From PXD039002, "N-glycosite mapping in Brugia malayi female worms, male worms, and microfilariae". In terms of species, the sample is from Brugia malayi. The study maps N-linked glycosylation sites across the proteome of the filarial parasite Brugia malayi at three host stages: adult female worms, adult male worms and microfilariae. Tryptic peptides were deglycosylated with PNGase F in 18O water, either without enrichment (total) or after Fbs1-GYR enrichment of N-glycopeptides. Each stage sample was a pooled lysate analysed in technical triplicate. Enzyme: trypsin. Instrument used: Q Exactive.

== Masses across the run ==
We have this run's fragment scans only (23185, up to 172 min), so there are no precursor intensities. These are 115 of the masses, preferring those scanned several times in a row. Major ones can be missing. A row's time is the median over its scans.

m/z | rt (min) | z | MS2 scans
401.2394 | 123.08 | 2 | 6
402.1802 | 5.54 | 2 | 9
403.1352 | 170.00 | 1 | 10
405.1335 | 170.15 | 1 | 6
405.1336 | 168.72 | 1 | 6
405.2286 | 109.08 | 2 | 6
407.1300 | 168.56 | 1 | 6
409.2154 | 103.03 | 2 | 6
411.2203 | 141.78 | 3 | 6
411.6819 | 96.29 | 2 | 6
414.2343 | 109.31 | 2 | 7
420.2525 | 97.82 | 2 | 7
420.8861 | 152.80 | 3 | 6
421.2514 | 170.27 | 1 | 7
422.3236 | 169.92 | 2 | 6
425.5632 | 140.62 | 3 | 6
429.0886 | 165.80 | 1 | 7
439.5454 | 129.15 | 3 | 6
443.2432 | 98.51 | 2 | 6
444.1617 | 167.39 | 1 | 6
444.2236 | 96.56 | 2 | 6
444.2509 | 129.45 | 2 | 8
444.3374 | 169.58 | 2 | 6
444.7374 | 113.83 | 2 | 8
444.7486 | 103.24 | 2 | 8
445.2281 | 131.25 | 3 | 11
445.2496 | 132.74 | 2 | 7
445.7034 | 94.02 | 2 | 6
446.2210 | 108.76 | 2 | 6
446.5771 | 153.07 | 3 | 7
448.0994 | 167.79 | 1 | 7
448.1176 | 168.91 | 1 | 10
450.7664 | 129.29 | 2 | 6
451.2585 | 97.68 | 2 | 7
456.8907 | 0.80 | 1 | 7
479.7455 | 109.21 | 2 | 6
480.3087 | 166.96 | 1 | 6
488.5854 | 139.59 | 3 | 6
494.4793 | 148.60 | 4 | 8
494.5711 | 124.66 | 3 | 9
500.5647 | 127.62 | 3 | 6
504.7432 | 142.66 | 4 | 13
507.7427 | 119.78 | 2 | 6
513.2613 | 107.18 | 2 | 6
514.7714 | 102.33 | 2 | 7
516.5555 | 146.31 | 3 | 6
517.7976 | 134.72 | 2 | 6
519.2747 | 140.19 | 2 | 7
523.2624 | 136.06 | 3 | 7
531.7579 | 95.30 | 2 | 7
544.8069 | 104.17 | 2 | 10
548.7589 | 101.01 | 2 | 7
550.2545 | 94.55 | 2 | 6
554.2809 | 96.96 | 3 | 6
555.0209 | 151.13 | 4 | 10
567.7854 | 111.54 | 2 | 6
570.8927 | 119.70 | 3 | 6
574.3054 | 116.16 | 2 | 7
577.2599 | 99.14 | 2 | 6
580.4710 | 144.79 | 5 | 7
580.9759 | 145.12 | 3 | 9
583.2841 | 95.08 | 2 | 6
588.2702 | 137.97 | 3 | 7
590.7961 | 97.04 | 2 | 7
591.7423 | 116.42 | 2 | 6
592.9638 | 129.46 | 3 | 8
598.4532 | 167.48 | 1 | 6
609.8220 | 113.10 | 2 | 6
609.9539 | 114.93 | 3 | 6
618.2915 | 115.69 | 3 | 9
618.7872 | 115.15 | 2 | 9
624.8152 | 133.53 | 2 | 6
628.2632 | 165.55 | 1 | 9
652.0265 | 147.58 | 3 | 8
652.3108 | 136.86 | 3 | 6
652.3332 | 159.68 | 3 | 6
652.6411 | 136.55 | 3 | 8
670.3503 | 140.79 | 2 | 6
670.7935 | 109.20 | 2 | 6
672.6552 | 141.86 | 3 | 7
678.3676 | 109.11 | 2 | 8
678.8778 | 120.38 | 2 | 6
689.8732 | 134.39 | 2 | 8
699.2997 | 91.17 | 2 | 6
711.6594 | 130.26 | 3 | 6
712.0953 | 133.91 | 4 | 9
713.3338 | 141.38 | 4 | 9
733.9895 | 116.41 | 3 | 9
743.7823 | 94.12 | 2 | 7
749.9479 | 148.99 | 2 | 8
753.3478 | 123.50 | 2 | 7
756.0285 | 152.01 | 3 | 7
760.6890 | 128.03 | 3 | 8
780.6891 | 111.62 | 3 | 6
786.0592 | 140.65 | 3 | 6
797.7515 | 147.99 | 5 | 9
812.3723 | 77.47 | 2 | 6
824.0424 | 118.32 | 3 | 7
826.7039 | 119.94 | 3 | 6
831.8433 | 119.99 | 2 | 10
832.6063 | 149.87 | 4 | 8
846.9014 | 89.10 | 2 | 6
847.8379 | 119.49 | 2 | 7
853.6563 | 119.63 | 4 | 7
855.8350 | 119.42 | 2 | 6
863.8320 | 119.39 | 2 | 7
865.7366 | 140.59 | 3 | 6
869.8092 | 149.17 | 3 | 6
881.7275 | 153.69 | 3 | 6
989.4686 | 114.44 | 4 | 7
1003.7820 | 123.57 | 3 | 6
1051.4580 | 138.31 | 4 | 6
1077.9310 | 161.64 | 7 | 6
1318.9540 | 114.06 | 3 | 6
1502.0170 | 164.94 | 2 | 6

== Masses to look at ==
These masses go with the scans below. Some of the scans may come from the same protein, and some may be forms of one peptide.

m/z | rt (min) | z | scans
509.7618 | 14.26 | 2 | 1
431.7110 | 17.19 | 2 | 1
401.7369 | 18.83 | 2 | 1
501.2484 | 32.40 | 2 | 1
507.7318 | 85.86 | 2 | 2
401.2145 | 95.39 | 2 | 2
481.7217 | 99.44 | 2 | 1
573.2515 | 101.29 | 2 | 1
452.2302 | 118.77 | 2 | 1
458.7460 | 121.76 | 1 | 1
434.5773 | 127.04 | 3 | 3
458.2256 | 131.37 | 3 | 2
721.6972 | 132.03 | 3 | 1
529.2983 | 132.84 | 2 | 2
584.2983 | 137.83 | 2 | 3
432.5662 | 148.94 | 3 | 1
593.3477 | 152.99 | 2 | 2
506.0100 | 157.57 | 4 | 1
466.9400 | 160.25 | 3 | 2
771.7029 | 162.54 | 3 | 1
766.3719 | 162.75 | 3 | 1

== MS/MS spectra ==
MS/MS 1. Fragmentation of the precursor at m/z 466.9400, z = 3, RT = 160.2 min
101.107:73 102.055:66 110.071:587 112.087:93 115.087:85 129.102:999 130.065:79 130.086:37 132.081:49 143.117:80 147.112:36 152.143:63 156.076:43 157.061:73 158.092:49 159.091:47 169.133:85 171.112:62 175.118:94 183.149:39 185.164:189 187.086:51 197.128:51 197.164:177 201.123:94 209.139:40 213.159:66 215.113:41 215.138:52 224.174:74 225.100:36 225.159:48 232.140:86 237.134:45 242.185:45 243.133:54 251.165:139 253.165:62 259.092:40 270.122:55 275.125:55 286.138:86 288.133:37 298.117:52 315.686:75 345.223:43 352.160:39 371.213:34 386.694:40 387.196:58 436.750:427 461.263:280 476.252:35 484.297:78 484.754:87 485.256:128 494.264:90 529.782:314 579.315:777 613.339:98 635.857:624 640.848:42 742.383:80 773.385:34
Sequence: KLVADLEELRGR
P(correct): 99%
Source protein: BMA-IFB-1, isoform c (Bma-ifb-1, A0A1P6BX56)
Fragment matches: 101.107 (a1) | 102.055 (imm. E) | 112.087 (imm. R-NH3) | 143.117 (int(VA-CO)) | 158.092 (y1-NH3) | 171.112 (int(VA)) | 175.118 (y1) | 185.164 (int(LV-CO)) | 213.159 (int(LV)) | 215.113 (y2-NH3) | 215.138 (int(LE-CO)) | 224.174 (b2-H2O) | 225.159 (b2-NH3) | 232.140 (y2) | 242.185 (b2) | 243.133 (int(LE)) | 251.165 (y4++) | 259.092 (int(EE)) | 286.138 (int(VAD)) | 315.686 (y5++) | 371.213 (y3-NH3) | 436.750 (y7++) | 461.263 (p-NH3+++) | 484.297 (y4-NH3) | 485.256 (y8-H2O++) | 494.264 (y8++) | 529.782 (y9++) | 579.315 (y10++) | 613.339 (y5-NH3) | 635.857 (y11++) | 742.383 (y6-NH3)

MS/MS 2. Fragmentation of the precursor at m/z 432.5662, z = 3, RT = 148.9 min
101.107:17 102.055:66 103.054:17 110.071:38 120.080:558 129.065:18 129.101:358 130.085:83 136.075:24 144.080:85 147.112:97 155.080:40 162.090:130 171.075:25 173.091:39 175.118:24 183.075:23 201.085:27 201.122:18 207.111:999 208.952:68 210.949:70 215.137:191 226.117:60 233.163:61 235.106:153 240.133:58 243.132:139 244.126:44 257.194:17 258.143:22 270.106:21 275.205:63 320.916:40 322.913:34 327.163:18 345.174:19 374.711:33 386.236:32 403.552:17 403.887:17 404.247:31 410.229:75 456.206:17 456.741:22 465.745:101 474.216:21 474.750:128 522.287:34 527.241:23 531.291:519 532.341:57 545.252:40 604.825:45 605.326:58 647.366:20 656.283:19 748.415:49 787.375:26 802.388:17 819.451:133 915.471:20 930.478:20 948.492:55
Sequence: SFLEATDKEKK
P(correct): 99%
Source protein: BMA-IFB-1, isoform c (Bma-ifb-1, A0A1P6BX56)
Fragment matches: 101.107 (imm. K) | 102.055 (imm. E) | 120.080 (imm. F) | 129.101 (y1-H2O) | 130.085 (y1-NH3) | 147.112 (y1) | 155.080 (int(AT-H2O)) | 173.091 (int(AT)) | 183.075 (int(EA-H2O)) | 201.085 (int(EA)) | 207.111 (a2) | 215.137 (int(LE-CO)) | 235.106 (b2) | 240.133 (int(KE-H2O)) | 243.132 (int(LE)) | 244.126 (int(DK)) | 257.194 (y2-H2O) | 258.143 (int(KE)) | 275.205 (y2) | 327.163 (int(TDK-H2O)) | 345.174 (int(TDK)) | 374.711 (y6++) | 386.236 (y3-H2O) | 403.552 (y10+++) | 403.887 (y10+++ isotope) | 404.247 (y3) | 410.229 (y7++) | 465.745 (y8-H2O++) | 474.216 (int(TDKE)) | 474.750 (y8++) | 522.287 (y9-H2O++) | 531.291 (y9++) | 532.341 (y4) | 604.825 (y10++) | 605.326 (y10++ isotope) | 647.366 (y5) | 748.415 (y6) | 819.451 (y7) | 930.478 (y8-H2O) | 948.492 (y8)

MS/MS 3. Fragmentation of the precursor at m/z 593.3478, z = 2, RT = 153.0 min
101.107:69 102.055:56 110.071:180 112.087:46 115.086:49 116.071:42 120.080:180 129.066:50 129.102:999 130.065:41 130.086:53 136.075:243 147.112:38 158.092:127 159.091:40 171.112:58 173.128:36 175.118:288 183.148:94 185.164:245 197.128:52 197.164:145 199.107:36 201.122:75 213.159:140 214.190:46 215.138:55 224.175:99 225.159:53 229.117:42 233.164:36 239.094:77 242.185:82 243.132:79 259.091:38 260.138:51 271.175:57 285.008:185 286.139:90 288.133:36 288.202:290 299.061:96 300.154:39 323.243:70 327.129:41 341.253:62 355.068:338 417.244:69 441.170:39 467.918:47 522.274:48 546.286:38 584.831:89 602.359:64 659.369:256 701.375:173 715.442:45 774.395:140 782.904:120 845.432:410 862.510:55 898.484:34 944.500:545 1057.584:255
Sequence: KLVADLEELR
P(correct): 99%
Source protein: BMA-IFB-1, isoform c (Bma-ifb-1, A0A1P6BX56)
Fragment matches: 101.107 (a1) | 102.055 (imm. E) | 112.087 (imm. R-NH3) | 158.092 (y1-NH3) | 175.118 (y1) | 214.190 (a2) | 224.175 (b2-H2O) | 225.159 (b2-NH3) | 242.185 (b2) | 271.175 (y2-NH3) | 286.139 (int(VAD)) | 288.202 (y2) | 300.154 (int(ADL)) | 323.243 (b3-H2O) | 341.253 (b3) | 417.244 (y3) | 546.286 (y4) | 584.831 (p-NH3++) | 659.369 (y5) | 774.395 (y6) | 845.432 (y7) | 898.484 (b8) | 944.500 (y8) | 1057.584 (y9)

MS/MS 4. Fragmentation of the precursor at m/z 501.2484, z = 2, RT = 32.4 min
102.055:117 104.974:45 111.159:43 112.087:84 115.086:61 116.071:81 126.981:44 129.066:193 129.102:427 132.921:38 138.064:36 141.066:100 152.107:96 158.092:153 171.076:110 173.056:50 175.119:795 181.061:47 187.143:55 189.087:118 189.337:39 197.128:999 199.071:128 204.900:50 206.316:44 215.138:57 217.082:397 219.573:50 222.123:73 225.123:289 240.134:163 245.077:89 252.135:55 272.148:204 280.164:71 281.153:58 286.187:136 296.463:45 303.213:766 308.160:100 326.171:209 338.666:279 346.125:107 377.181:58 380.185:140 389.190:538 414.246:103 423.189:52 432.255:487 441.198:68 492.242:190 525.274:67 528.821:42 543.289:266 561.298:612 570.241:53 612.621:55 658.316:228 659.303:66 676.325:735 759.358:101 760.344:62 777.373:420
Sequence: (-17.03)-QLTDEEKR
P(correct): 99%
Source protein: BMA-IFB-1, isoform c (Bma-ifb-1, A0A1P6BX56)
Fragment matches: 102.055 (imm. E) | 112.087 (imm. R-NH3) | 158.092 (y1-NH3) | 175.119 (y1) | 187.143 (int(LT-CO)) | 189.087 (int(TD-CO)) | 197.128 (a2) | 199.071 (int(TD-H2O)) | 215.138 (int(LT)) | 217.082 (int(TD)) | 225.123 (b2) | 245.077 (int(DE)) | 272.148 (y4-H2O++) | 281.153 (y4++) | 286.187 (y2-NH3) | 303.213 (y2) | 308.160 (b3-H2O) | 326.171 (b3) | 338.666 (y5++) | 346.125 (int(TDE)) | 380.185 (y6-H2O++) | 389.190 (y6++) | 414.246 (y3-H2O) | 423.189 (b4-H2O) | 432.255 (y3) | 441.198 (b4) | 492.242 (p-H2O++) | 543.289 (y4-H2O) | 561.298 (y4) | 570.241 (b5) | 658.316 (y5-H2O) | 659.303 (y5-NH3) | 676.325 (y5) | 759.358 (y6-H2O) | 760.344 (y6-NH3) | 777.373 (y6)

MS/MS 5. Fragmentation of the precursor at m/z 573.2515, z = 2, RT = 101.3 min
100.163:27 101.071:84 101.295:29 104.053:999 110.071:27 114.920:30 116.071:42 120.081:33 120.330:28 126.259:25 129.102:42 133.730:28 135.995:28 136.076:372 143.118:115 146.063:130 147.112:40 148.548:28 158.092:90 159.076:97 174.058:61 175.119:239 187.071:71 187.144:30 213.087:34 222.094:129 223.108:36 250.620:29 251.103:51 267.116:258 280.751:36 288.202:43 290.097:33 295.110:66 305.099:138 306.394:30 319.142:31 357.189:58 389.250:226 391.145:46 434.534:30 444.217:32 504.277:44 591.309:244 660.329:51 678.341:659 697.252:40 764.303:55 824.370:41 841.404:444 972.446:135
Sequence: (+42.01)-MMYSSDTIR
P(correct): 99%
Source protein: BMA-IFB-1, isoform c (Bma-ifb-1, A0A1P6BX56)
Fragment matches: 104.053 (imm. M) | 136.076 (imm. Y) | 146.063 (a1) | 158.092 (y1-NH3) | 174.058 (b1) | 175.119 (y1) | 223.108 (int(YS-CO)) | 251.103 (int(YS)) | 267.116 (int(MY-CO)) | 288.202 (y2) | 290.097 (int(SSD)) | 295.110 (int(MY)) | 305.099 (b2) | 389.250 (y3) | 391.145 (int(SSDT)) | 504.277 (y4) | 591.309 (y5) | 660.329 (y6-H2O) | 678.341 (y6) | 824.370 (y7-NH3) | 841.404 (y7) | 972.446 (y8)

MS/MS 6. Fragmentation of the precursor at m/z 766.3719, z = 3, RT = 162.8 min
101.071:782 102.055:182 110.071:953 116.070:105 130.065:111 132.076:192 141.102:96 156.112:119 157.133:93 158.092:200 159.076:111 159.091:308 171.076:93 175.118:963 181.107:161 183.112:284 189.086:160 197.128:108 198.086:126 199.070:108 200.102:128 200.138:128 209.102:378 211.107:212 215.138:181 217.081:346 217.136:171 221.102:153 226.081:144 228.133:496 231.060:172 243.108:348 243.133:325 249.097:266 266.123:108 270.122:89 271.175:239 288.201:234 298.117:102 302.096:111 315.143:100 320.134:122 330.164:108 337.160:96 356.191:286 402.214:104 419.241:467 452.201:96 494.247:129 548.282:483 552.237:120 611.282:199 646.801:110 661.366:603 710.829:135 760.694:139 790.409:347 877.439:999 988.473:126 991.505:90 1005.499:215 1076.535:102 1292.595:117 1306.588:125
Sequence: INQWQHAIDDAQSELEMLR
P(correct): 99%
Source protein: BMA-IFB-1, isoform c (Bma-ifb-1, A0A1P6BX56)
Fragment matches: 101.071 (imm. Q) | 102.055 (imm. E) | 110.071 (imm. H) | 158.092 (y1-NH3) | 159.091 (imm. W) | 175.118 (y1) | 181.107 (int(HA-CO)) | 189.086 (int(SE-CO)) | 199.070 (int(SE-H2O)) | 200.102 (int(AQ)) | 200.138 (a2) | 209.102 (int(HA)) | 211.107 (b2-NH3) | 215.138 (int(EL-CO)) | 217.081 (int(SE)) | 228.133 (b2) | 231.060 (int(DD)) | 243.108 (int(NQ)) | 243.133 (int(EL)) | 266.123 (int(QH)) | 271.175 (y2-NH3) | 288.201 (y2) | 302.096 (int(DDA)) | 315.143 (int(QW)) | 330.164 (int(SEL)) | 337.160 (int(QHA)) | 356.191 (b3) | 402.214 (y3-NH3) | 419.241 (y3) | 452.201 (int(WQH)) | 494.247 (y8-H2O++) | 548.282 (y4) | 611.282 (b10++) | 646.801 (b11++) | 661.366 (y5) | 710.829 (b12++) | 760.694 (p-NH3+++) | 790.409 (y6) | 877.439 (y7) | 988.473 (y8-NH3) | 991.505 (b8) | 1005.499 (y8) | 1076.535 (y9) | 1292.595 (b11) | 1306.588 (y11)

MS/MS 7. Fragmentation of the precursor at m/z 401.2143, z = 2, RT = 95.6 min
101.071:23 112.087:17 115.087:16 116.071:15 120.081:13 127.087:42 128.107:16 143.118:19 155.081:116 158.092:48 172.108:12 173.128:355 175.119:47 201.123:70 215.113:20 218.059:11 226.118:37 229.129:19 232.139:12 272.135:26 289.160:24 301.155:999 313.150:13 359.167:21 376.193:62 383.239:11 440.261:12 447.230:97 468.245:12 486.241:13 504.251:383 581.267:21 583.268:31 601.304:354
Sequence: SLPGASGGR
P(correct): 99%
Source protein: BMA-IFB-1, isoform c (Bma-ifb-1, A0A1P6BX56)
Fragment matches: 112.087 (imm. R-NH3) | 127.087 (int(PG-CO)) | 155.081 (int(PG)) | 158.092 (y1-NH3) | 173.128 (a2) | 175.119 (y1) | 201.123 (b2) | 215.113 (y2-NH3) | 226.118 (int(PGA)) | 232.139 (y2) | 272.135 (y3-NH3) | 289.160 (y3) | 301.155 (y7++) | 313.150 (int(PGAS)) | 359.167 (y4-NH3) | 376.193 (y4) | 447.230 (y5) | 486.241 (y6-H2O) | 504.251 (y6) | 601.304 (y7)

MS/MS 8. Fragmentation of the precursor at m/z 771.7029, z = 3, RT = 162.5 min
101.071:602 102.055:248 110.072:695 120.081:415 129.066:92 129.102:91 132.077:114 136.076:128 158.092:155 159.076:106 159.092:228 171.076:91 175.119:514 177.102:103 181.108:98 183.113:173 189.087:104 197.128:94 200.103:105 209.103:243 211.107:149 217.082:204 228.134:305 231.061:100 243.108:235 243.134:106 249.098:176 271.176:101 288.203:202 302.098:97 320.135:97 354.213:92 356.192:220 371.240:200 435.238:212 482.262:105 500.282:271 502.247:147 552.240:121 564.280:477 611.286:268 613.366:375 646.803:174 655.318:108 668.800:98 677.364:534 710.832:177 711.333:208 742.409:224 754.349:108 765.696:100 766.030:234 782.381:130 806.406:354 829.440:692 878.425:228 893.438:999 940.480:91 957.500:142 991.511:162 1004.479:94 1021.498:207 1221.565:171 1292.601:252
Against scan 6, this peptide measures about 15.99 Da heavier. Recurring here: scan 6's b3, b8, b10++, b11, b11++, b12++, y1 and y2. Moved by the same mass: scan 6's y3 to 435.238, y4 to 564.280, y5 to 677.364, y6 to 806.406, y7 to 893.438.
Sequence: INQWQHAIDDAQSELEM(+15.99)LR
P(correct): 99%
Source protein: BMA-IFB-1, isoform c (Bma-ifb-1, A0A1P6BX56)
Fragment matches: 101.071 (imm. Q) | 102.055 (imm. E) | 110.072 (imm. H) | 158.092 (y1-NH3) | 159.092 (imm. W) | 175.119 (y1) | 181.108 (int(HA-CO)) | 189.087 (int(SE-CO)) | 200.103 (int(AQ)) | 209.103 (int(HA)) | 211.107 (b2-NH3) | 217.082 (int(SE)) | 228.134 (b2) | 231.061 (int(DD)) | 243.108 (int(NQ)) | 243.134 (int(EL)) | 271.176 (y2-NH3) | 288.203 (y2) | 302.098 (int(DDA)) | 356.192 (b3) | 371.240 (y3-CH4SO) | 435.238 (y3) | 500.282 (y4-CH4SO) | 502.247 (y8-H2O++) | 564.280 (y4) | 611.286 (b10++) | 613.366 (y5-CH4SO) | 646.803 (b11++) | 677.364 (y5) | 710.832 (b12++) | 711.333 (b12++ isotope) | 742.409 (y6-CH4SO) | 754.349 (b13++) | 765.696 (p-H2O+++) | 766.030 (p-NH3+++) | 806.406 (y6) | 829.440 (y7-CH4SO) | 878.425 (b7) | 893.438 (y7) | 957.500 (y8-CH4SO) | 991.511 (b8) | 1004.479 (y8-NH3) | 1021.498 (y8) | 1221.565 (b10) | 1292.601 (b11)

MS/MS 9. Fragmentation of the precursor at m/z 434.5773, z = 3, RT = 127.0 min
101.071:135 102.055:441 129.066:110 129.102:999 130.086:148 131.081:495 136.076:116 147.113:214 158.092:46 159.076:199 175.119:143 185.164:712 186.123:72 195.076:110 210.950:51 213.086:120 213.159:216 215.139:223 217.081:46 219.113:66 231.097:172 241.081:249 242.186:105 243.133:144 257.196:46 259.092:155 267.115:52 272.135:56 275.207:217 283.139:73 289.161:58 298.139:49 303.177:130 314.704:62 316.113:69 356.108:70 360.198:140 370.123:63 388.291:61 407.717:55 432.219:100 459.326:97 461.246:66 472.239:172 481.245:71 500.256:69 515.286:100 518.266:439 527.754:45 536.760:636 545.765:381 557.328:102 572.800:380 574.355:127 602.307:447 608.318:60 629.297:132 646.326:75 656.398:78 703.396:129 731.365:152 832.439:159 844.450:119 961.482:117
Sequence: LKVSEVQGTANR
P(correct): 99%
Source protein: BMA-IFB-1, isoform c (Bma-ifb-1, A0A1P6BX56)
Fragment matches: 101.071 (imm. Q) | 102.055 (imm. E) | 158.092 (y1-NH3) | 175.119 (y1) | 242.186 (b2) | 272.135 (y2-NH3) | 289.161 (y2) | 360.198 (y3) | 461.246 (y4) | 500.256 (y5-H2O) | 518.266 (y5) | 557.328 (b5) | 629.297 (y6-NH3) | 646.326 (y6) | 656.398 (b6)
Probable co-eluting peptide: VLEEEEDAIKK, 3+, precursor 434.90. Ions: 147.113 (y1) | 213.159 (b2) | 275.207 (y2) | 388.291 (y3) | 459.326 (y4) | 574.355 (y5) | 703.396 (y6) | 832.439 (y7) | 961.482 (y8)

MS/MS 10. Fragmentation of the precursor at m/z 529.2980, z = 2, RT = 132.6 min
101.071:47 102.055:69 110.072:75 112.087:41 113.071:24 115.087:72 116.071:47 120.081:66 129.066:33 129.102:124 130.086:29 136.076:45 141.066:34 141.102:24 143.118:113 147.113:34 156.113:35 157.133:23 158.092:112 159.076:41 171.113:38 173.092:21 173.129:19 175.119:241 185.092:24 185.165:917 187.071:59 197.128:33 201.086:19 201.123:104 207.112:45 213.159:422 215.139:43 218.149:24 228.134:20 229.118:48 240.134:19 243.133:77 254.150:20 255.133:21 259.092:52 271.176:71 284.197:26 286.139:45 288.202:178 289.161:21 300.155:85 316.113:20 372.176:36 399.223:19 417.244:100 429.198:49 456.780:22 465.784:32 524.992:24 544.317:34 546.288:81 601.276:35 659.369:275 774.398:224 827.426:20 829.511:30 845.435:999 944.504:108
Compared with scan 3, the neutral mass is about 128.10 Da lighter. Shared peaks include that scan's y1, y2, y3, y4, y5, y6, y7 and y8. Moved by the same mass: that scan's b3 to 213.159 (b2 here).
Sequence: LVADLEELR
P(correct): 99%
Source protein: BMA-IFB-1, isoform c (Bma-ifb-1, A0A1P6BX56)
Fragment matches: 102.055 (imm. E) | 112.087 (imm. R-NH3) | 143.118 (int(VA-CO)) | 158.092 (y1-NH3) | 159.076 (int(AD-CO)) | 171.113 (int(VA)) | 175.119 (y1) | 185.165 (a2) | 187.071 (int(AD)) | 201.123 (int(DL-CO)) | 213.159 (b2) | 215.139 (int(LE-CO)) | 229.118 (int(DL)) | 243.133 (int(LE)) | 259.092 (int(EE)) | 271.176 (y2-NH3) | 284.197 (b3) | 286.139 (int(VAD)) | 288.202 (y2) | 300.155 (int(ADL)) | 372.176 (int(LEE)) | 399.223 (b4) | 417.244 (y3) | 429.198 (int(ADLE)) | 546.288 (y4) | 659.369 (y5) | 774.398 (y6) | 827.426 (y7-H2O) | 845.435 (y7) | 944.504 (y8)

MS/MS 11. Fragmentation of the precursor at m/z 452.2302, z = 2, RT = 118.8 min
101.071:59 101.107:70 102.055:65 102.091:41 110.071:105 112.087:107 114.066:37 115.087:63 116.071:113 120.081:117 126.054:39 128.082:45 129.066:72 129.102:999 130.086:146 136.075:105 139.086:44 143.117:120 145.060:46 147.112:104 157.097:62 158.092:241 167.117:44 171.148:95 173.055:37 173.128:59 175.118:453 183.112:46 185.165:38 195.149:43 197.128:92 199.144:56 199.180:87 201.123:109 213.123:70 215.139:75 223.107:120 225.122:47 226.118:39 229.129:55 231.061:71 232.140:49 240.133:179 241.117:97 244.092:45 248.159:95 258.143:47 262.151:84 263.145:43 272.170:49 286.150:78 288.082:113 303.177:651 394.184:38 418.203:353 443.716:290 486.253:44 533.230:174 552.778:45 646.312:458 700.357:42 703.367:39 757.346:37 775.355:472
Sequence: KEIDDGAR
P(correct): 99%
Source protein: BMA-IFB-1, isoform c (Bma-ifb-1, A0A1P6BX56)
Fragment matches: 101.071 (int(GA-CO)) | 101.107 (a1) | 102.055 (imm. E) | 112.087 (imm. R-NH3) | 129.066 (int(GA)) | 145.060 (int(DG-CO)) | 158.092 (y1-NH3) | 173.055 (int(DG)) | 175.118 (y1) | 229.129 (y2-NH3) | 231.061 (int(DD)) | 240.133 (b2-H2O) | 241.117 (b2-NH3) | 244.092 (int(DGA)) | 258.143 (b2) | 286.150 (y3-NH3) | 288.082 (int(DDG)) | 303.177 (y3) | 418.203 (y4) | 443.716 (p-NH3++) | 486.253 (b4) | 533.230 (y5) | 646.312 (y6) | 757.346 (y7-H2O) | 775.355 (y7)

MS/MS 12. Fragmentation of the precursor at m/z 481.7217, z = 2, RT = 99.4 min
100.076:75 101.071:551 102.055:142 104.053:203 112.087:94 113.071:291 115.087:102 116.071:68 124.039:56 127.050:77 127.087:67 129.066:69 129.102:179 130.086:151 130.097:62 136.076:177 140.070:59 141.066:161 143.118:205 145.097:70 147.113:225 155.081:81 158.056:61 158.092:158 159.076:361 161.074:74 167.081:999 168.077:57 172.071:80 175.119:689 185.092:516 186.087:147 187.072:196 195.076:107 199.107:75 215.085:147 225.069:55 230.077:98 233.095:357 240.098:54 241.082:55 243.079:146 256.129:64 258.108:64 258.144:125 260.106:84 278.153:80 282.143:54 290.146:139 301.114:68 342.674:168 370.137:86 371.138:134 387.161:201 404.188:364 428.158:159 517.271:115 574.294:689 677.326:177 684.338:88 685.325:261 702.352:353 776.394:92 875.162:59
Sequence: EMQGLNDR
P(correct): 99%
Source protein: BMA-IFB-1, isoform c (Bma-ifb-1, A0A1P6BX56)
Fragment matches: 101.071 (imm. Q) | 102.055 (a1) | 104.053 (imm. M) | 112.087 (imm. R-NH3) | 158.092 (y1-NH3) | 175.119 (y1) | 233.095 (a2) | 243.079 (b2-H2O) | 290.146 (y2) | 342.674 (y6-H2O++) | 371.138 (b3-H2O) | 387.161 (y3-NH3) | 404.188 (y3) | 428.158 (b4-H2O) | 517.271 (y4) | 574.294 (y5) | 684.338 (y6-H2O) | 685.325 (y6-NH3) | 702.352 (y6)

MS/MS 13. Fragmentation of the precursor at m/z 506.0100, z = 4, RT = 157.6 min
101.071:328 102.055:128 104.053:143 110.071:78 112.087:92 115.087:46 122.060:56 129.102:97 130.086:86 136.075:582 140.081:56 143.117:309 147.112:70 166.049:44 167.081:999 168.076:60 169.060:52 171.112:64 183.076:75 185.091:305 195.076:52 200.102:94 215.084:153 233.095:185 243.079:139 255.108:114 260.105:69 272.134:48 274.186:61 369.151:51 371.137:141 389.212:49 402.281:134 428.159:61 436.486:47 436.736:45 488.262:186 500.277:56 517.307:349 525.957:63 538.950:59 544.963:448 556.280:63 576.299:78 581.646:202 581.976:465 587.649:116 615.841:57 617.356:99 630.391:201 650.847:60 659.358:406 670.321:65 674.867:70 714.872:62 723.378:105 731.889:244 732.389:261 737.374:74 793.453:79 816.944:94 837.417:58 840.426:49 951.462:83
Sequence: EMQGLNDRLGNYIDRVK
P(correct): 99%
Source protein: BMA-IFB-1, isoform c (Bma-ifb-1, A0A1P6BX56)
Fragment matches: 101.071 (imm. Q) | 102.055 (a1) | 104.053 (imm. M) | 112.087 (imm. R-NH3) | 129.102 (y1-H2O) | 130.086 (y1-NH3) | 136.075 (imm. Y) | 143.117 (int(GL-CO)) | 147.112 (y1) | 171.112 (int(GL)) | 233.095 (a2) | 243.079 (b2-H2O) | 260.105 (int(MQ)) | 272.134 (int(DR)) | 371.137 (b3-H2O) | 402.281 (y3) | 428.159 (b4-H2O) | 488.262 (y12+++) | 500.277 (y4-NH3) | 517.307 (y4) | 525.957 (y13+++) | 544.963 (y14+++) | 587.649 (y15+++) | 617.356 (y10++) | 630.391 (y5) | 674.867 (y11++) | 723.378 (y12-NH3++) | 731.889 (y12++) | 732.389 (y12++ isotope) | 793.453 (y6) | 816.944 (y14++)

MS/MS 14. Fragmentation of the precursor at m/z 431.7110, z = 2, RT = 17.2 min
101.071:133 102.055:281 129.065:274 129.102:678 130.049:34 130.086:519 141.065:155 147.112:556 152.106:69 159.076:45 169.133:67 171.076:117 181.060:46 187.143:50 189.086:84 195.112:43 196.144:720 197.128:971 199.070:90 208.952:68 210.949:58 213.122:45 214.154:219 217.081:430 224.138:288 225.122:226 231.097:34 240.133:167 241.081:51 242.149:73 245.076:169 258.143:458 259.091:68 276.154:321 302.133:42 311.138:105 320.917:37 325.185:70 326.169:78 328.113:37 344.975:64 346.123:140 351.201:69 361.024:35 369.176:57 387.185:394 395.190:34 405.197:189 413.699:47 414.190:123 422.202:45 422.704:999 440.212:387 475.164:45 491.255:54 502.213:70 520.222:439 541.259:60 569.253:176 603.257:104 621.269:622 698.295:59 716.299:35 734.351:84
Sequence: QLTDEEK
P(correct): 99%
Source protein: BMA-IFB-1, isoform c (Bma-ifb-1, A0A1P6BX56)
Fragment matches: 101.071 (a1) | 102.055 (imm. E) | 129.102 (y1-H2O) | 130.086 (y1-NH3) | 147.112 (y1) | 189.086 (int(TD-CO)) | 199.070 (int(TD-H2O)) | 214.154 (a2) | 217.081 (int(TD)) | 224.138 (b2-H2O) | 225.122 (b2-NH3) | 231.097 (int(EE-CO)) | 241.081 (int(EE-H2O)) | 242.149 (b2) | 245.076 (int(DE)) | 258.143 (y2-H2O) | 259.091 (int(EE)) | 276.154 (y2) | 302.133 (y5-H2O++) | 311.138 (y5++) | 325.185 (b3-H2O) | 326.169 (b3-NH3) | 328.113 (int(TDE-H2O)) | 346.123 (int(TDE)) | 387.185 (y3-H2O) | 405.197 (y3) | 422.704 (p-H2O++) | 440.212 (b4-H2O) | 475.164 (int(TDEE)) | 502.213 (y4-H2O) | 520.222 (y4) | 569.253 (b5-H2O) | 603.257 (y5-H2O) | 621.269 (y5) | 698.295 (b6-H2O) | 716.299 (b6) | 734.351 (y6)

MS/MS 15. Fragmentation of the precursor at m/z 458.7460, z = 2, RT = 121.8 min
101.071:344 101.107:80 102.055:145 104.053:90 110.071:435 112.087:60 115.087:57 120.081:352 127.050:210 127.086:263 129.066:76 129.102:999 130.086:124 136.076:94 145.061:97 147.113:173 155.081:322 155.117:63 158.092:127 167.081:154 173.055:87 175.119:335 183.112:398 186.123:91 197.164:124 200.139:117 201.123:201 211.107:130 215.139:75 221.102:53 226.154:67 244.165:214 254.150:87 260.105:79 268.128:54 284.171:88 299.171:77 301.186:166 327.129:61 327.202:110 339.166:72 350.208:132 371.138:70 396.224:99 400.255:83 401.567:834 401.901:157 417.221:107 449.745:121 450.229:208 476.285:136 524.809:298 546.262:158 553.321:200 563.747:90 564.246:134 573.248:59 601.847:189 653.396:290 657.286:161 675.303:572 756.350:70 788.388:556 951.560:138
Sequence: KLEEQNR
P(correct): 99%
Source protein: BMA-IFB-1, isoform c (Bma-ifb-1, A0A1P6BX56)
Fragment matches: 101.071 (imm. Q) | 101.107 (a1) | 102.055 (imm. E) | 112.087 (imm. R-NH3) | 158.092 (y1-NH3) | 175.119 (y1) | 417.221 (y3) | 450.229 (p-NH3++) | 546.262 (y4) | 675.303 (y5) | 788.388 (y6)

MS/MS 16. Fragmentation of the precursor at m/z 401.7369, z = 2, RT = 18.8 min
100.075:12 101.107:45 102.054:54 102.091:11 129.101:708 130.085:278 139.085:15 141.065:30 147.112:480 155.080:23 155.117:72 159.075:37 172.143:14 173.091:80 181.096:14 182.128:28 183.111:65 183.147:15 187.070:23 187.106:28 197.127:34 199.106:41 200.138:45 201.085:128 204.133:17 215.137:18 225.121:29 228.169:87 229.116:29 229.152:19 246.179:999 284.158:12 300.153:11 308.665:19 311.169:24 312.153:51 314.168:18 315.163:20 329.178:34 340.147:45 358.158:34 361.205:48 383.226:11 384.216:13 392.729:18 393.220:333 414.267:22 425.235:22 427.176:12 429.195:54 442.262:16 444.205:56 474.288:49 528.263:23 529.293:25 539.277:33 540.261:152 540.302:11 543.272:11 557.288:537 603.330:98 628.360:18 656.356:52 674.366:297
Sequence: KAEIDVK
P(correct): 99%
Source protein: BMA-IFB-1, isoform c (Bma-ifb-1, A0A1P6BX56)
Fragment matches: 101.107 (a1) | 102.054 (imm. E) | 129.101 (y1-H2O) | 130.085 (y1-NH3) | 147.112 (y1) | 172.143 (a2) | 173.091 (int(AE-CO)) | 182.128 (b2-H2O) | 183.111 (b2-NH3) | 200.138 (b2) | 201.085 (int(AE)) | 228.169 (y2-H2O) | 229.116 (int(ID)) | 229.152 (y2-NH3) | 246.179 (y2) | 311.169 (b3-H2O) | 312.153 (b3-NH3) | 314.168 (int(AEI)) | 329.178 (b3) | 340.147 (int(EID-H2O)) | 358.158 (int(EID)) | 361.205 (y3) | 392.729 (p-H2O++) | 393.220 (p-NH3++) | 414.267 (a4) | 425.235 (b4-NH3) | 429.195 (int(AEID)) | 442.262 (b4) | 474.288 (y4) | 529.293 (a5) | 539.277 (b5-H2O) | 540.261 (b5-NH3) | 557.288 (b5) | 603.330 (y5) | 628.360 (a6) | 656.356 (b6) | 674.366 (y6)

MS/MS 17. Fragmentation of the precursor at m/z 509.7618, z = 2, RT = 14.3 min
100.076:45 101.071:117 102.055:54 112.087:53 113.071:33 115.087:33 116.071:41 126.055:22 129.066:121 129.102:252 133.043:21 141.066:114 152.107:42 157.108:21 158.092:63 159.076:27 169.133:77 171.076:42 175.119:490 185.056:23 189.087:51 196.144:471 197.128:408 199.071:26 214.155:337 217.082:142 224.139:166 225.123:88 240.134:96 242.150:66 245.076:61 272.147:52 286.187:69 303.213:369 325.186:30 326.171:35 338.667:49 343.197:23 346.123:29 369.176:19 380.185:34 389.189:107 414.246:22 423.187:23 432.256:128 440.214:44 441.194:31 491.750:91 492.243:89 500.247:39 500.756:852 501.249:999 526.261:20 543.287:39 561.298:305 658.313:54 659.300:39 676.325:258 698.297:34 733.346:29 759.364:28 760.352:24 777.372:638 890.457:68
Relative to scan 4, the neutral mass is about 17.03 Da heavier. Recurring here: that scan's y1, y2, y3, y4, y5, y5++, y6 and y6++. Shifted by that mass: that scan's b2 to 242.150, b3 to 343.197.
Sequence: QLTDEEKR
P(correct): 99%
Source protein: BMA-IFB-1, isoform c (Bma-ifb-1, A0A1P6BX56)
Fragment matches: 101.071 (a1) | 102.055 (imm. E) | 112.087 (imm. R-NH3) | 157.108 (y1-H2O) | 158.092 (y1-NH3) | 175.119 (y1) | 189.087 (int(TD-CO)) | 199.071 (int(TD-H2O)) | 214.155 (a2) | 217.082 (int(TD)) | 224.139 (b2-H2O) | 225.123 (b2-NH3) | 242.150 (b2) | 245.076 (int(DE)) | 272.147 (y4-H2O++) | 286.187 (y2-NH3) | 303.213 (y2) | 325.186 (b3-H2O) | 326.171 (b3-NH3) | 338.667 (y5++) | 343.197 (b3) | 346.123 (int(TDE)) | 380.185 (y6-H2O++) | 389.189 (y6++) | 414.246 (y3-H2O) | 432.256 (y3) | 440.214 (b4-H2O) | 441.194 (b4-NH3) | 500.756 (p-H2O++) | 501.249 (p-NH3++) | 543.287 (y4-H2O) | 561.298 (y4) | 658.313 (y5-H2O) | 659.300 (y5-NH3) | 676.325 (y5) | 698.297 (b6-H2O) | 759.364 (y6-H2O) | 760.352 (y6-NH3) | 777.372 (y6) | 890.457 (y7)

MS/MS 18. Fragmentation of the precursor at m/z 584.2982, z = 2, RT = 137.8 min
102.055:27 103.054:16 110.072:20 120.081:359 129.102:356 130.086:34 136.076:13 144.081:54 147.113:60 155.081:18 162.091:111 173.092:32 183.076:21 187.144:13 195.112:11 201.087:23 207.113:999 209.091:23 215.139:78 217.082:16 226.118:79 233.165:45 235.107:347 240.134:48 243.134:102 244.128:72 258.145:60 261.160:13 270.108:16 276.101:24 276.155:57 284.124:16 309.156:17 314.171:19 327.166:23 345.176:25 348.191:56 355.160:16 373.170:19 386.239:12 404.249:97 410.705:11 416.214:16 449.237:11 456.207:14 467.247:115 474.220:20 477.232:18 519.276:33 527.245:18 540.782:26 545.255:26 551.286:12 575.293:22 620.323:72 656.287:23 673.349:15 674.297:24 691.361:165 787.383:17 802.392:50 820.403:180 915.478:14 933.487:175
Relative to scan 2, the neutral mass is about 128.09 Da lighter. The peaks in common include scan 2's b2 and y1. Shifted by that mass: that scan's y3 to 276.155 (y2 here), y4 to 404.249 (y3 here), y5 to 519.276 (y4 here), y6 to 620.323 (y5 here), y7 to 691.361 (y6 here).
Sequence: SFLEATDKEK
P(correct): 99%
Source protein: BMA-IFB-1, isoform c (Bma-ifb-1, A0A1P6BX56)
Fragment matches: 102.055 (imm. E) | 120.081 (imm. F) | 129.102 (y1-H2O) | 130.086 (y1-NH3) | 147.113 (y1) | 155.081 (int(AT-H2O)) | 173.092 (int(AT)) | 183.076 (int(EA-H2O)) | 201.087 (int(EA)) | 207.113 (a2) | 215.139 (int(LE-CO)) | 217.082 (int(TD)) | 233.165 (int(FL-CO)) | 235.107 (b2) | 243.134 (int(LE)) | 244.128 (int(DK)) | 258.145 (y2-H2O) | 261.160 (int(FL)) | 276.155 (y2) | 314.171 (int(LEA)) | 327.166 (int(TDK-H2O)) | 345.176 (int(TDK)) | 348.191 (b3) | 355.160 (int(DKE-H2O)) | 373.170 (int(DKE)) | 386.239 (y3-H2O) | 404.249 (y3) | 410.705 (y7++) | 416.214 (int(ATDK)) | 449.237 (a4) | 467.247 (y8++) | 474.220 (int(TDKE)) | 477.232 (b4) | 519.276 (y4) | 540.782 (y9++) | 575.293 (p-H2O++) | 620.323 (y5) | 673.349 (y6-H2O) | 691.361 (y6) | 802.392 (y7-H2O) | 820.403 (y7) | 915.478 (y8-H2O) | 933.487 (y8)

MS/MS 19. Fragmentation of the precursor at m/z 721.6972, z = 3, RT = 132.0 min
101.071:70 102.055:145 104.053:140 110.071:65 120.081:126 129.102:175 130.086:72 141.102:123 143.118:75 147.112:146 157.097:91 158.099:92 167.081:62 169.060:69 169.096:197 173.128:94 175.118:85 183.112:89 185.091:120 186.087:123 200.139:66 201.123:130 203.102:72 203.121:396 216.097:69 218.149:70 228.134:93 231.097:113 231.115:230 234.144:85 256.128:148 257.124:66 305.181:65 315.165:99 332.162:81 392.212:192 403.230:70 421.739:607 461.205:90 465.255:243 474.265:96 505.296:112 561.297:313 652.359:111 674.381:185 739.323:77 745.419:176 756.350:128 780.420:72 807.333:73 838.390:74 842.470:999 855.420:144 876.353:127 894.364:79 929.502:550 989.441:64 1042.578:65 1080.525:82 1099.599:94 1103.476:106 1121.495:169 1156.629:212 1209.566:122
Sequence: MVTEMGSASIGGISPALSANAAK
P(correct): 99%
Source protein: BMA-IFB-1, isoform c (Bma-ifb-1, A0A1P6BX56)
Fragment matches: 102.055 (imm. E) | 104.053 (imm. M) | 129.102 (y1-H2O) | 130.086 (y1-NH3) | 141.102 (int(PA-CO)) | 147.112 (y1) | 157.097 (int(SP-CO)) | 167.081 (int(SP-H2O)) | 169.096 (int(PA)) | 185.091 (int(SP)) | 186.087 (int(AN)) | 200.139 (y2-H2O) | 201.123 (y2-NH3) | 203.102 (int(TE-CO)) | 203.121 (a2) | 216.097 (int(GSA)) | 218.149 (y2) | 228.134 (int(IGG)) | 231.097 (int(TE)) | 231.115 (b2) | 256.128 (int(SPA)) | 257.124 (int(ANA)) | 315.165 (int(SIGG)) | 332.162 (b3) | 403.230 (y4) | 421.739 (y9++) | 461.205 (b4) | 465.255 (y10++) | 474.265 (y5) | 561.297 (y6) | 674.381 (y7) | 745.419 (y8) | 807.333 (b8) | 842.470 (y9) | 876.353 (b9-H2O) | 894.364 (b9) | 929.502 (y10) | 989.441 (b10-H2O) | 1042.578 (y11) | 1099.599 (y12) | 1103.476 (b12-H2O) | 1121.495 (b12) | 1156.629 (y13)

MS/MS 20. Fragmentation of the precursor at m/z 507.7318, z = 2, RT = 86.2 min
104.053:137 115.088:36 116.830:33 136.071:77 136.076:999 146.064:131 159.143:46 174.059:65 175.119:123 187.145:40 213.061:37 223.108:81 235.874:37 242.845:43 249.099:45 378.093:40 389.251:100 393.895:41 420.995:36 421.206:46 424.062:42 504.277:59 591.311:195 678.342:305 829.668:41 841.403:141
Compared with scan 5, this peptide measures about 131.04 Da lighter. The peaks in common include that scan's b1, y1, y3, y4, y5, y6 and y7.
Sequence: (+42.01)-MYSSDTIR
P(correct): 99%
Source protein: BMA-IFB-1, isoform c (Bma-ifb-1, A0A1P6BX56)
Fragment matches: 104.053 (imm. M) | 136.076 (imm. Y) | 146.064 (a1) | 174.059 (b1) | 175.119 (y1) | 389.251 (y3) | 421.206 (y7++) | 504.277 (y4) | 591.311 (y5) | 678.342 (y6) | 841.403 (y7)

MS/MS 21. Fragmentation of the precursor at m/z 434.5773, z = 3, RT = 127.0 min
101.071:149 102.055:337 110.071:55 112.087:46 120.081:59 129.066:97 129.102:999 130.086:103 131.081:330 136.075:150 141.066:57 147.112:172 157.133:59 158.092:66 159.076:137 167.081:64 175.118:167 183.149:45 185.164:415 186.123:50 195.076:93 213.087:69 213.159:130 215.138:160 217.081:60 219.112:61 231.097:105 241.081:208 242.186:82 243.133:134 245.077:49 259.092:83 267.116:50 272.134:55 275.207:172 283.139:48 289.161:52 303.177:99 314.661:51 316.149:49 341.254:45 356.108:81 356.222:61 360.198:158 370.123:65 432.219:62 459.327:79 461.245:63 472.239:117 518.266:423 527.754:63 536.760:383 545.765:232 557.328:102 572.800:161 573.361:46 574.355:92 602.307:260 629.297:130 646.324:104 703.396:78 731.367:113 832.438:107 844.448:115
Same precursor as scan 9 and at about the same time. The peaks in common include scan 9's b2, b5, y1, y2, y3, y4, y5 and y6.
Sequence: LKVSEVQGTANR
P(correct): 99%
Source protein: BMA-IFB-1, isoform c (Bma-ifb-1, A0A1P6BX56)
Fragment matches: 101.071 (imm. Q) | 102.055 (imm. E) | 112.087 (imm. R-NH3) | 158.092 (y1-NH3) | 175.118 (y1) | 242.186 (b2) | 272.134 (y2-NH3) | 289.161 (y2) | 314.661 (y6-H2O++) | 341.254 (b3) | 360.198 (y3) | 461.245 (y4) | 518.266 (y5) | 557.328 (b5) | 629.297 (y6-NH3) | 646.324 (y6)
Probable co-eluting peptide: VLEEEEDAIKK, 3+, precursor 434.90. Ions: 147.112 (y1) | 213.159 (b2) | 275.207 (y2) | 459.327 (y4) | 574.355 (y5) | 703.396 (y6) | 832.438 (y7)

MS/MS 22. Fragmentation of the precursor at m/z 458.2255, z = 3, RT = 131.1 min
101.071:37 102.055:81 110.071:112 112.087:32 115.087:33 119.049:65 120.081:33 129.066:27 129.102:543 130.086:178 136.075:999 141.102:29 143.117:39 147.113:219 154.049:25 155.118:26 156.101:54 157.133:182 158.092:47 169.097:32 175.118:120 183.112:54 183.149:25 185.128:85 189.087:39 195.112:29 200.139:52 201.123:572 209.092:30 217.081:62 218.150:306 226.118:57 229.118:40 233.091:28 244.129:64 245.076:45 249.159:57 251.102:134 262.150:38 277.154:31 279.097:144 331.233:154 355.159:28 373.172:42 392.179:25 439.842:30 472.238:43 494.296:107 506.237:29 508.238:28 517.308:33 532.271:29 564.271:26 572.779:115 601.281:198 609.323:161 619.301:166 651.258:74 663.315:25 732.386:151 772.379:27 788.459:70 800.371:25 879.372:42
Sequence: DIKDEYDYIAK
P(correct): 99%
Source protein: BMA-IFB-1, isoform c (Bma-ifb-1, A0A1P6BX56)
Fragment matches: 102.055 (imm. E) | 129.102 (y1-H2O) | 130.086 (y1-NH3) | 136.075 (imm. Y) | 147.113 (y1) | 157.133 (int(IA-CO)) | 185.128 (int(IA)) | 200.139 (y2-H2O) | 201.123 (a2) | 217.081 (int(DE-CO)) | 218.150 (y2) | 229.118 (b2) | 244.129 (int(KD)) | 245.076 (int(DE)) | 249.159 (int(YI-CO)) | 251.102 (int(YD-CO)) | 277.154 (int(YI)) | 279.097 (int(YD)) | 331.233 (y3) | 355.159 (int(KDE-H2O)) | 373.172 (int(KDE)) | 392.179 (int(DYI)) | 472.238 (b4) | 494.296 (y4) | 564.271 (y9-NH3++) | 572.779 (y9++) | 601.281 (b5) | 609.323 (y5) | 772.379 (y6) | 879.372 (b7)

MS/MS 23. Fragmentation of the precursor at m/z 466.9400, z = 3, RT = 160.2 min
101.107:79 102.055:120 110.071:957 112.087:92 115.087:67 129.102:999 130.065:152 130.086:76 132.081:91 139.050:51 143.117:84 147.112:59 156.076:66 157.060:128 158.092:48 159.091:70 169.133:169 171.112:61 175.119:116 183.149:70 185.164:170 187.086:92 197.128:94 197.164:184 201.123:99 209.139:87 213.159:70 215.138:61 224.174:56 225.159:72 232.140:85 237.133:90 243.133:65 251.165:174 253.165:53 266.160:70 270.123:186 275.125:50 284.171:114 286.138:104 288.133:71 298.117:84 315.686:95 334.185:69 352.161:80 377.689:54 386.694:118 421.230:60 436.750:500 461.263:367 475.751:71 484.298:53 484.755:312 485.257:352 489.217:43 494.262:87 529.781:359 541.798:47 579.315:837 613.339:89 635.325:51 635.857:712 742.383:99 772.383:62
Same precursor as scan 1 and at about the same time. The peaks in common include that scan's y2, y4++, y5++, y7++, y8++, y9++, y10++ and y11++.
Sequence: KLVADLEELRGR
P(correct): 99%
Source protein: BMA-IFB-1, isoform c (Bma-ifb-1, A0A1P6BX56)
Fragment matches: 101.107 (a1) | 102.055 (imm. E) | 112.087 (imm. R-NH3) | 143.117 (int(VA-CO)) | 158.092 (y1-NH3) | 171.112 (int(VA)) | 175.119 (y1) | 185.164 (int(LV-CO)) | 213.159 (int(LV)) | 215.138 (int(LE-CO)) | 224.174 (b2-H2O) | 225.159 (b2-NH3) | 232.140 (y2) | 243.133 (int(LE)) | 251.165 (y4++) | 286.138 (int(VAD)) | 315.686 (y5++) | 436.750 (y7++) | 461.263 (p-NH3+++) | 484.298 (y4-NH3) | 485.257 (y8-H2O++) | 494.262 (y8++) | 529.781 (y9++) | 579.315 (y10++) | 613.339 (y5-NH3) | 635.857 (y11++) | 742.383 (y6-NH3)

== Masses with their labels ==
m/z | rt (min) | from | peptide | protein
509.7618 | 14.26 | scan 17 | QLTDEEKR | Bma-ifb-1
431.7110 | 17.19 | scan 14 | QLTDEEK | Bma-ifb-1
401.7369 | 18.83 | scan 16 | KAEIDVK | Bma-ifb-1
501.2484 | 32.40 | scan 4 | (-17.03)-QLTDEEKR | Bma-ifb-1
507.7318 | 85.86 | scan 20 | (+42.01)-MYSSDTIR | Bma-ifb-1
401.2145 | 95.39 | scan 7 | SLPGASGGR | Bma-ifb-1
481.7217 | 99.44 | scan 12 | EMQGLNDR | Bma-ifb-1
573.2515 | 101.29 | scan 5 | (+42.01)-MMYSSDTIR | Bma-ifb-1
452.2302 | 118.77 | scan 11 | KEIDDGAR | Bma-ifb-1
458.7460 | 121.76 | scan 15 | KLEEQNR | Bma-ifb-1
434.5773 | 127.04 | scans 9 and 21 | LKVSEVQGTANR | Bma-ifb-1
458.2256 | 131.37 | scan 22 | DIKDEYDYIAK | Bma-ifb-1
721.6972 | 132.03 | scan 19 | MVTEMGSASIGGISPALSANAAK | Bma-ifb-1
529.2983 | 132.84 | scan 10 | LVADLEELR | Bma-ifb-1
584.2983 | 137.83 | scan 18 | SFLEATDKEK | Bma-ifb-1
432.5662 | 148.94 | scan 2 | SFLEATDKEKK | Bma-ifb-1
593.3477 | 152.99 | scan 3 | KLVADLEELR | Bma-ifb-1
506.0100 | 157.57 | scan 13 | EMQGLNDRLGNYIDRVK | Bma-ifb-1
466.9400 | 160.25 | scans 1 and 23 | KLVADLEELRGR | Bma-ifb-1
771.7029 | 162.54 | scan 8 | INQWQHAIDDAQSELEM(+15.99)LR | Bma-ifb-1
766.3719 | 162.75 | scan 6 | INQWQHAIDDAQSELEMLR | Bma-ifb-1

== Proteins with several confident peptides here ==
- Scans 1, 2, 3, 4, 5, 6, 7, 8, 9, 10, 11, 12, 13, 14, 15, 16, 17, 18, 19, 20, 21, 22 and 23: 19 peptides of BMA-IFB-1, isoform c (Bma-ifb-1, A0A1P6BX56). These scans cover residues 1-18, 22-91, 112-119, 121-127, 156-174, 179-186, 265-275 and 287-298 of its 561 residues.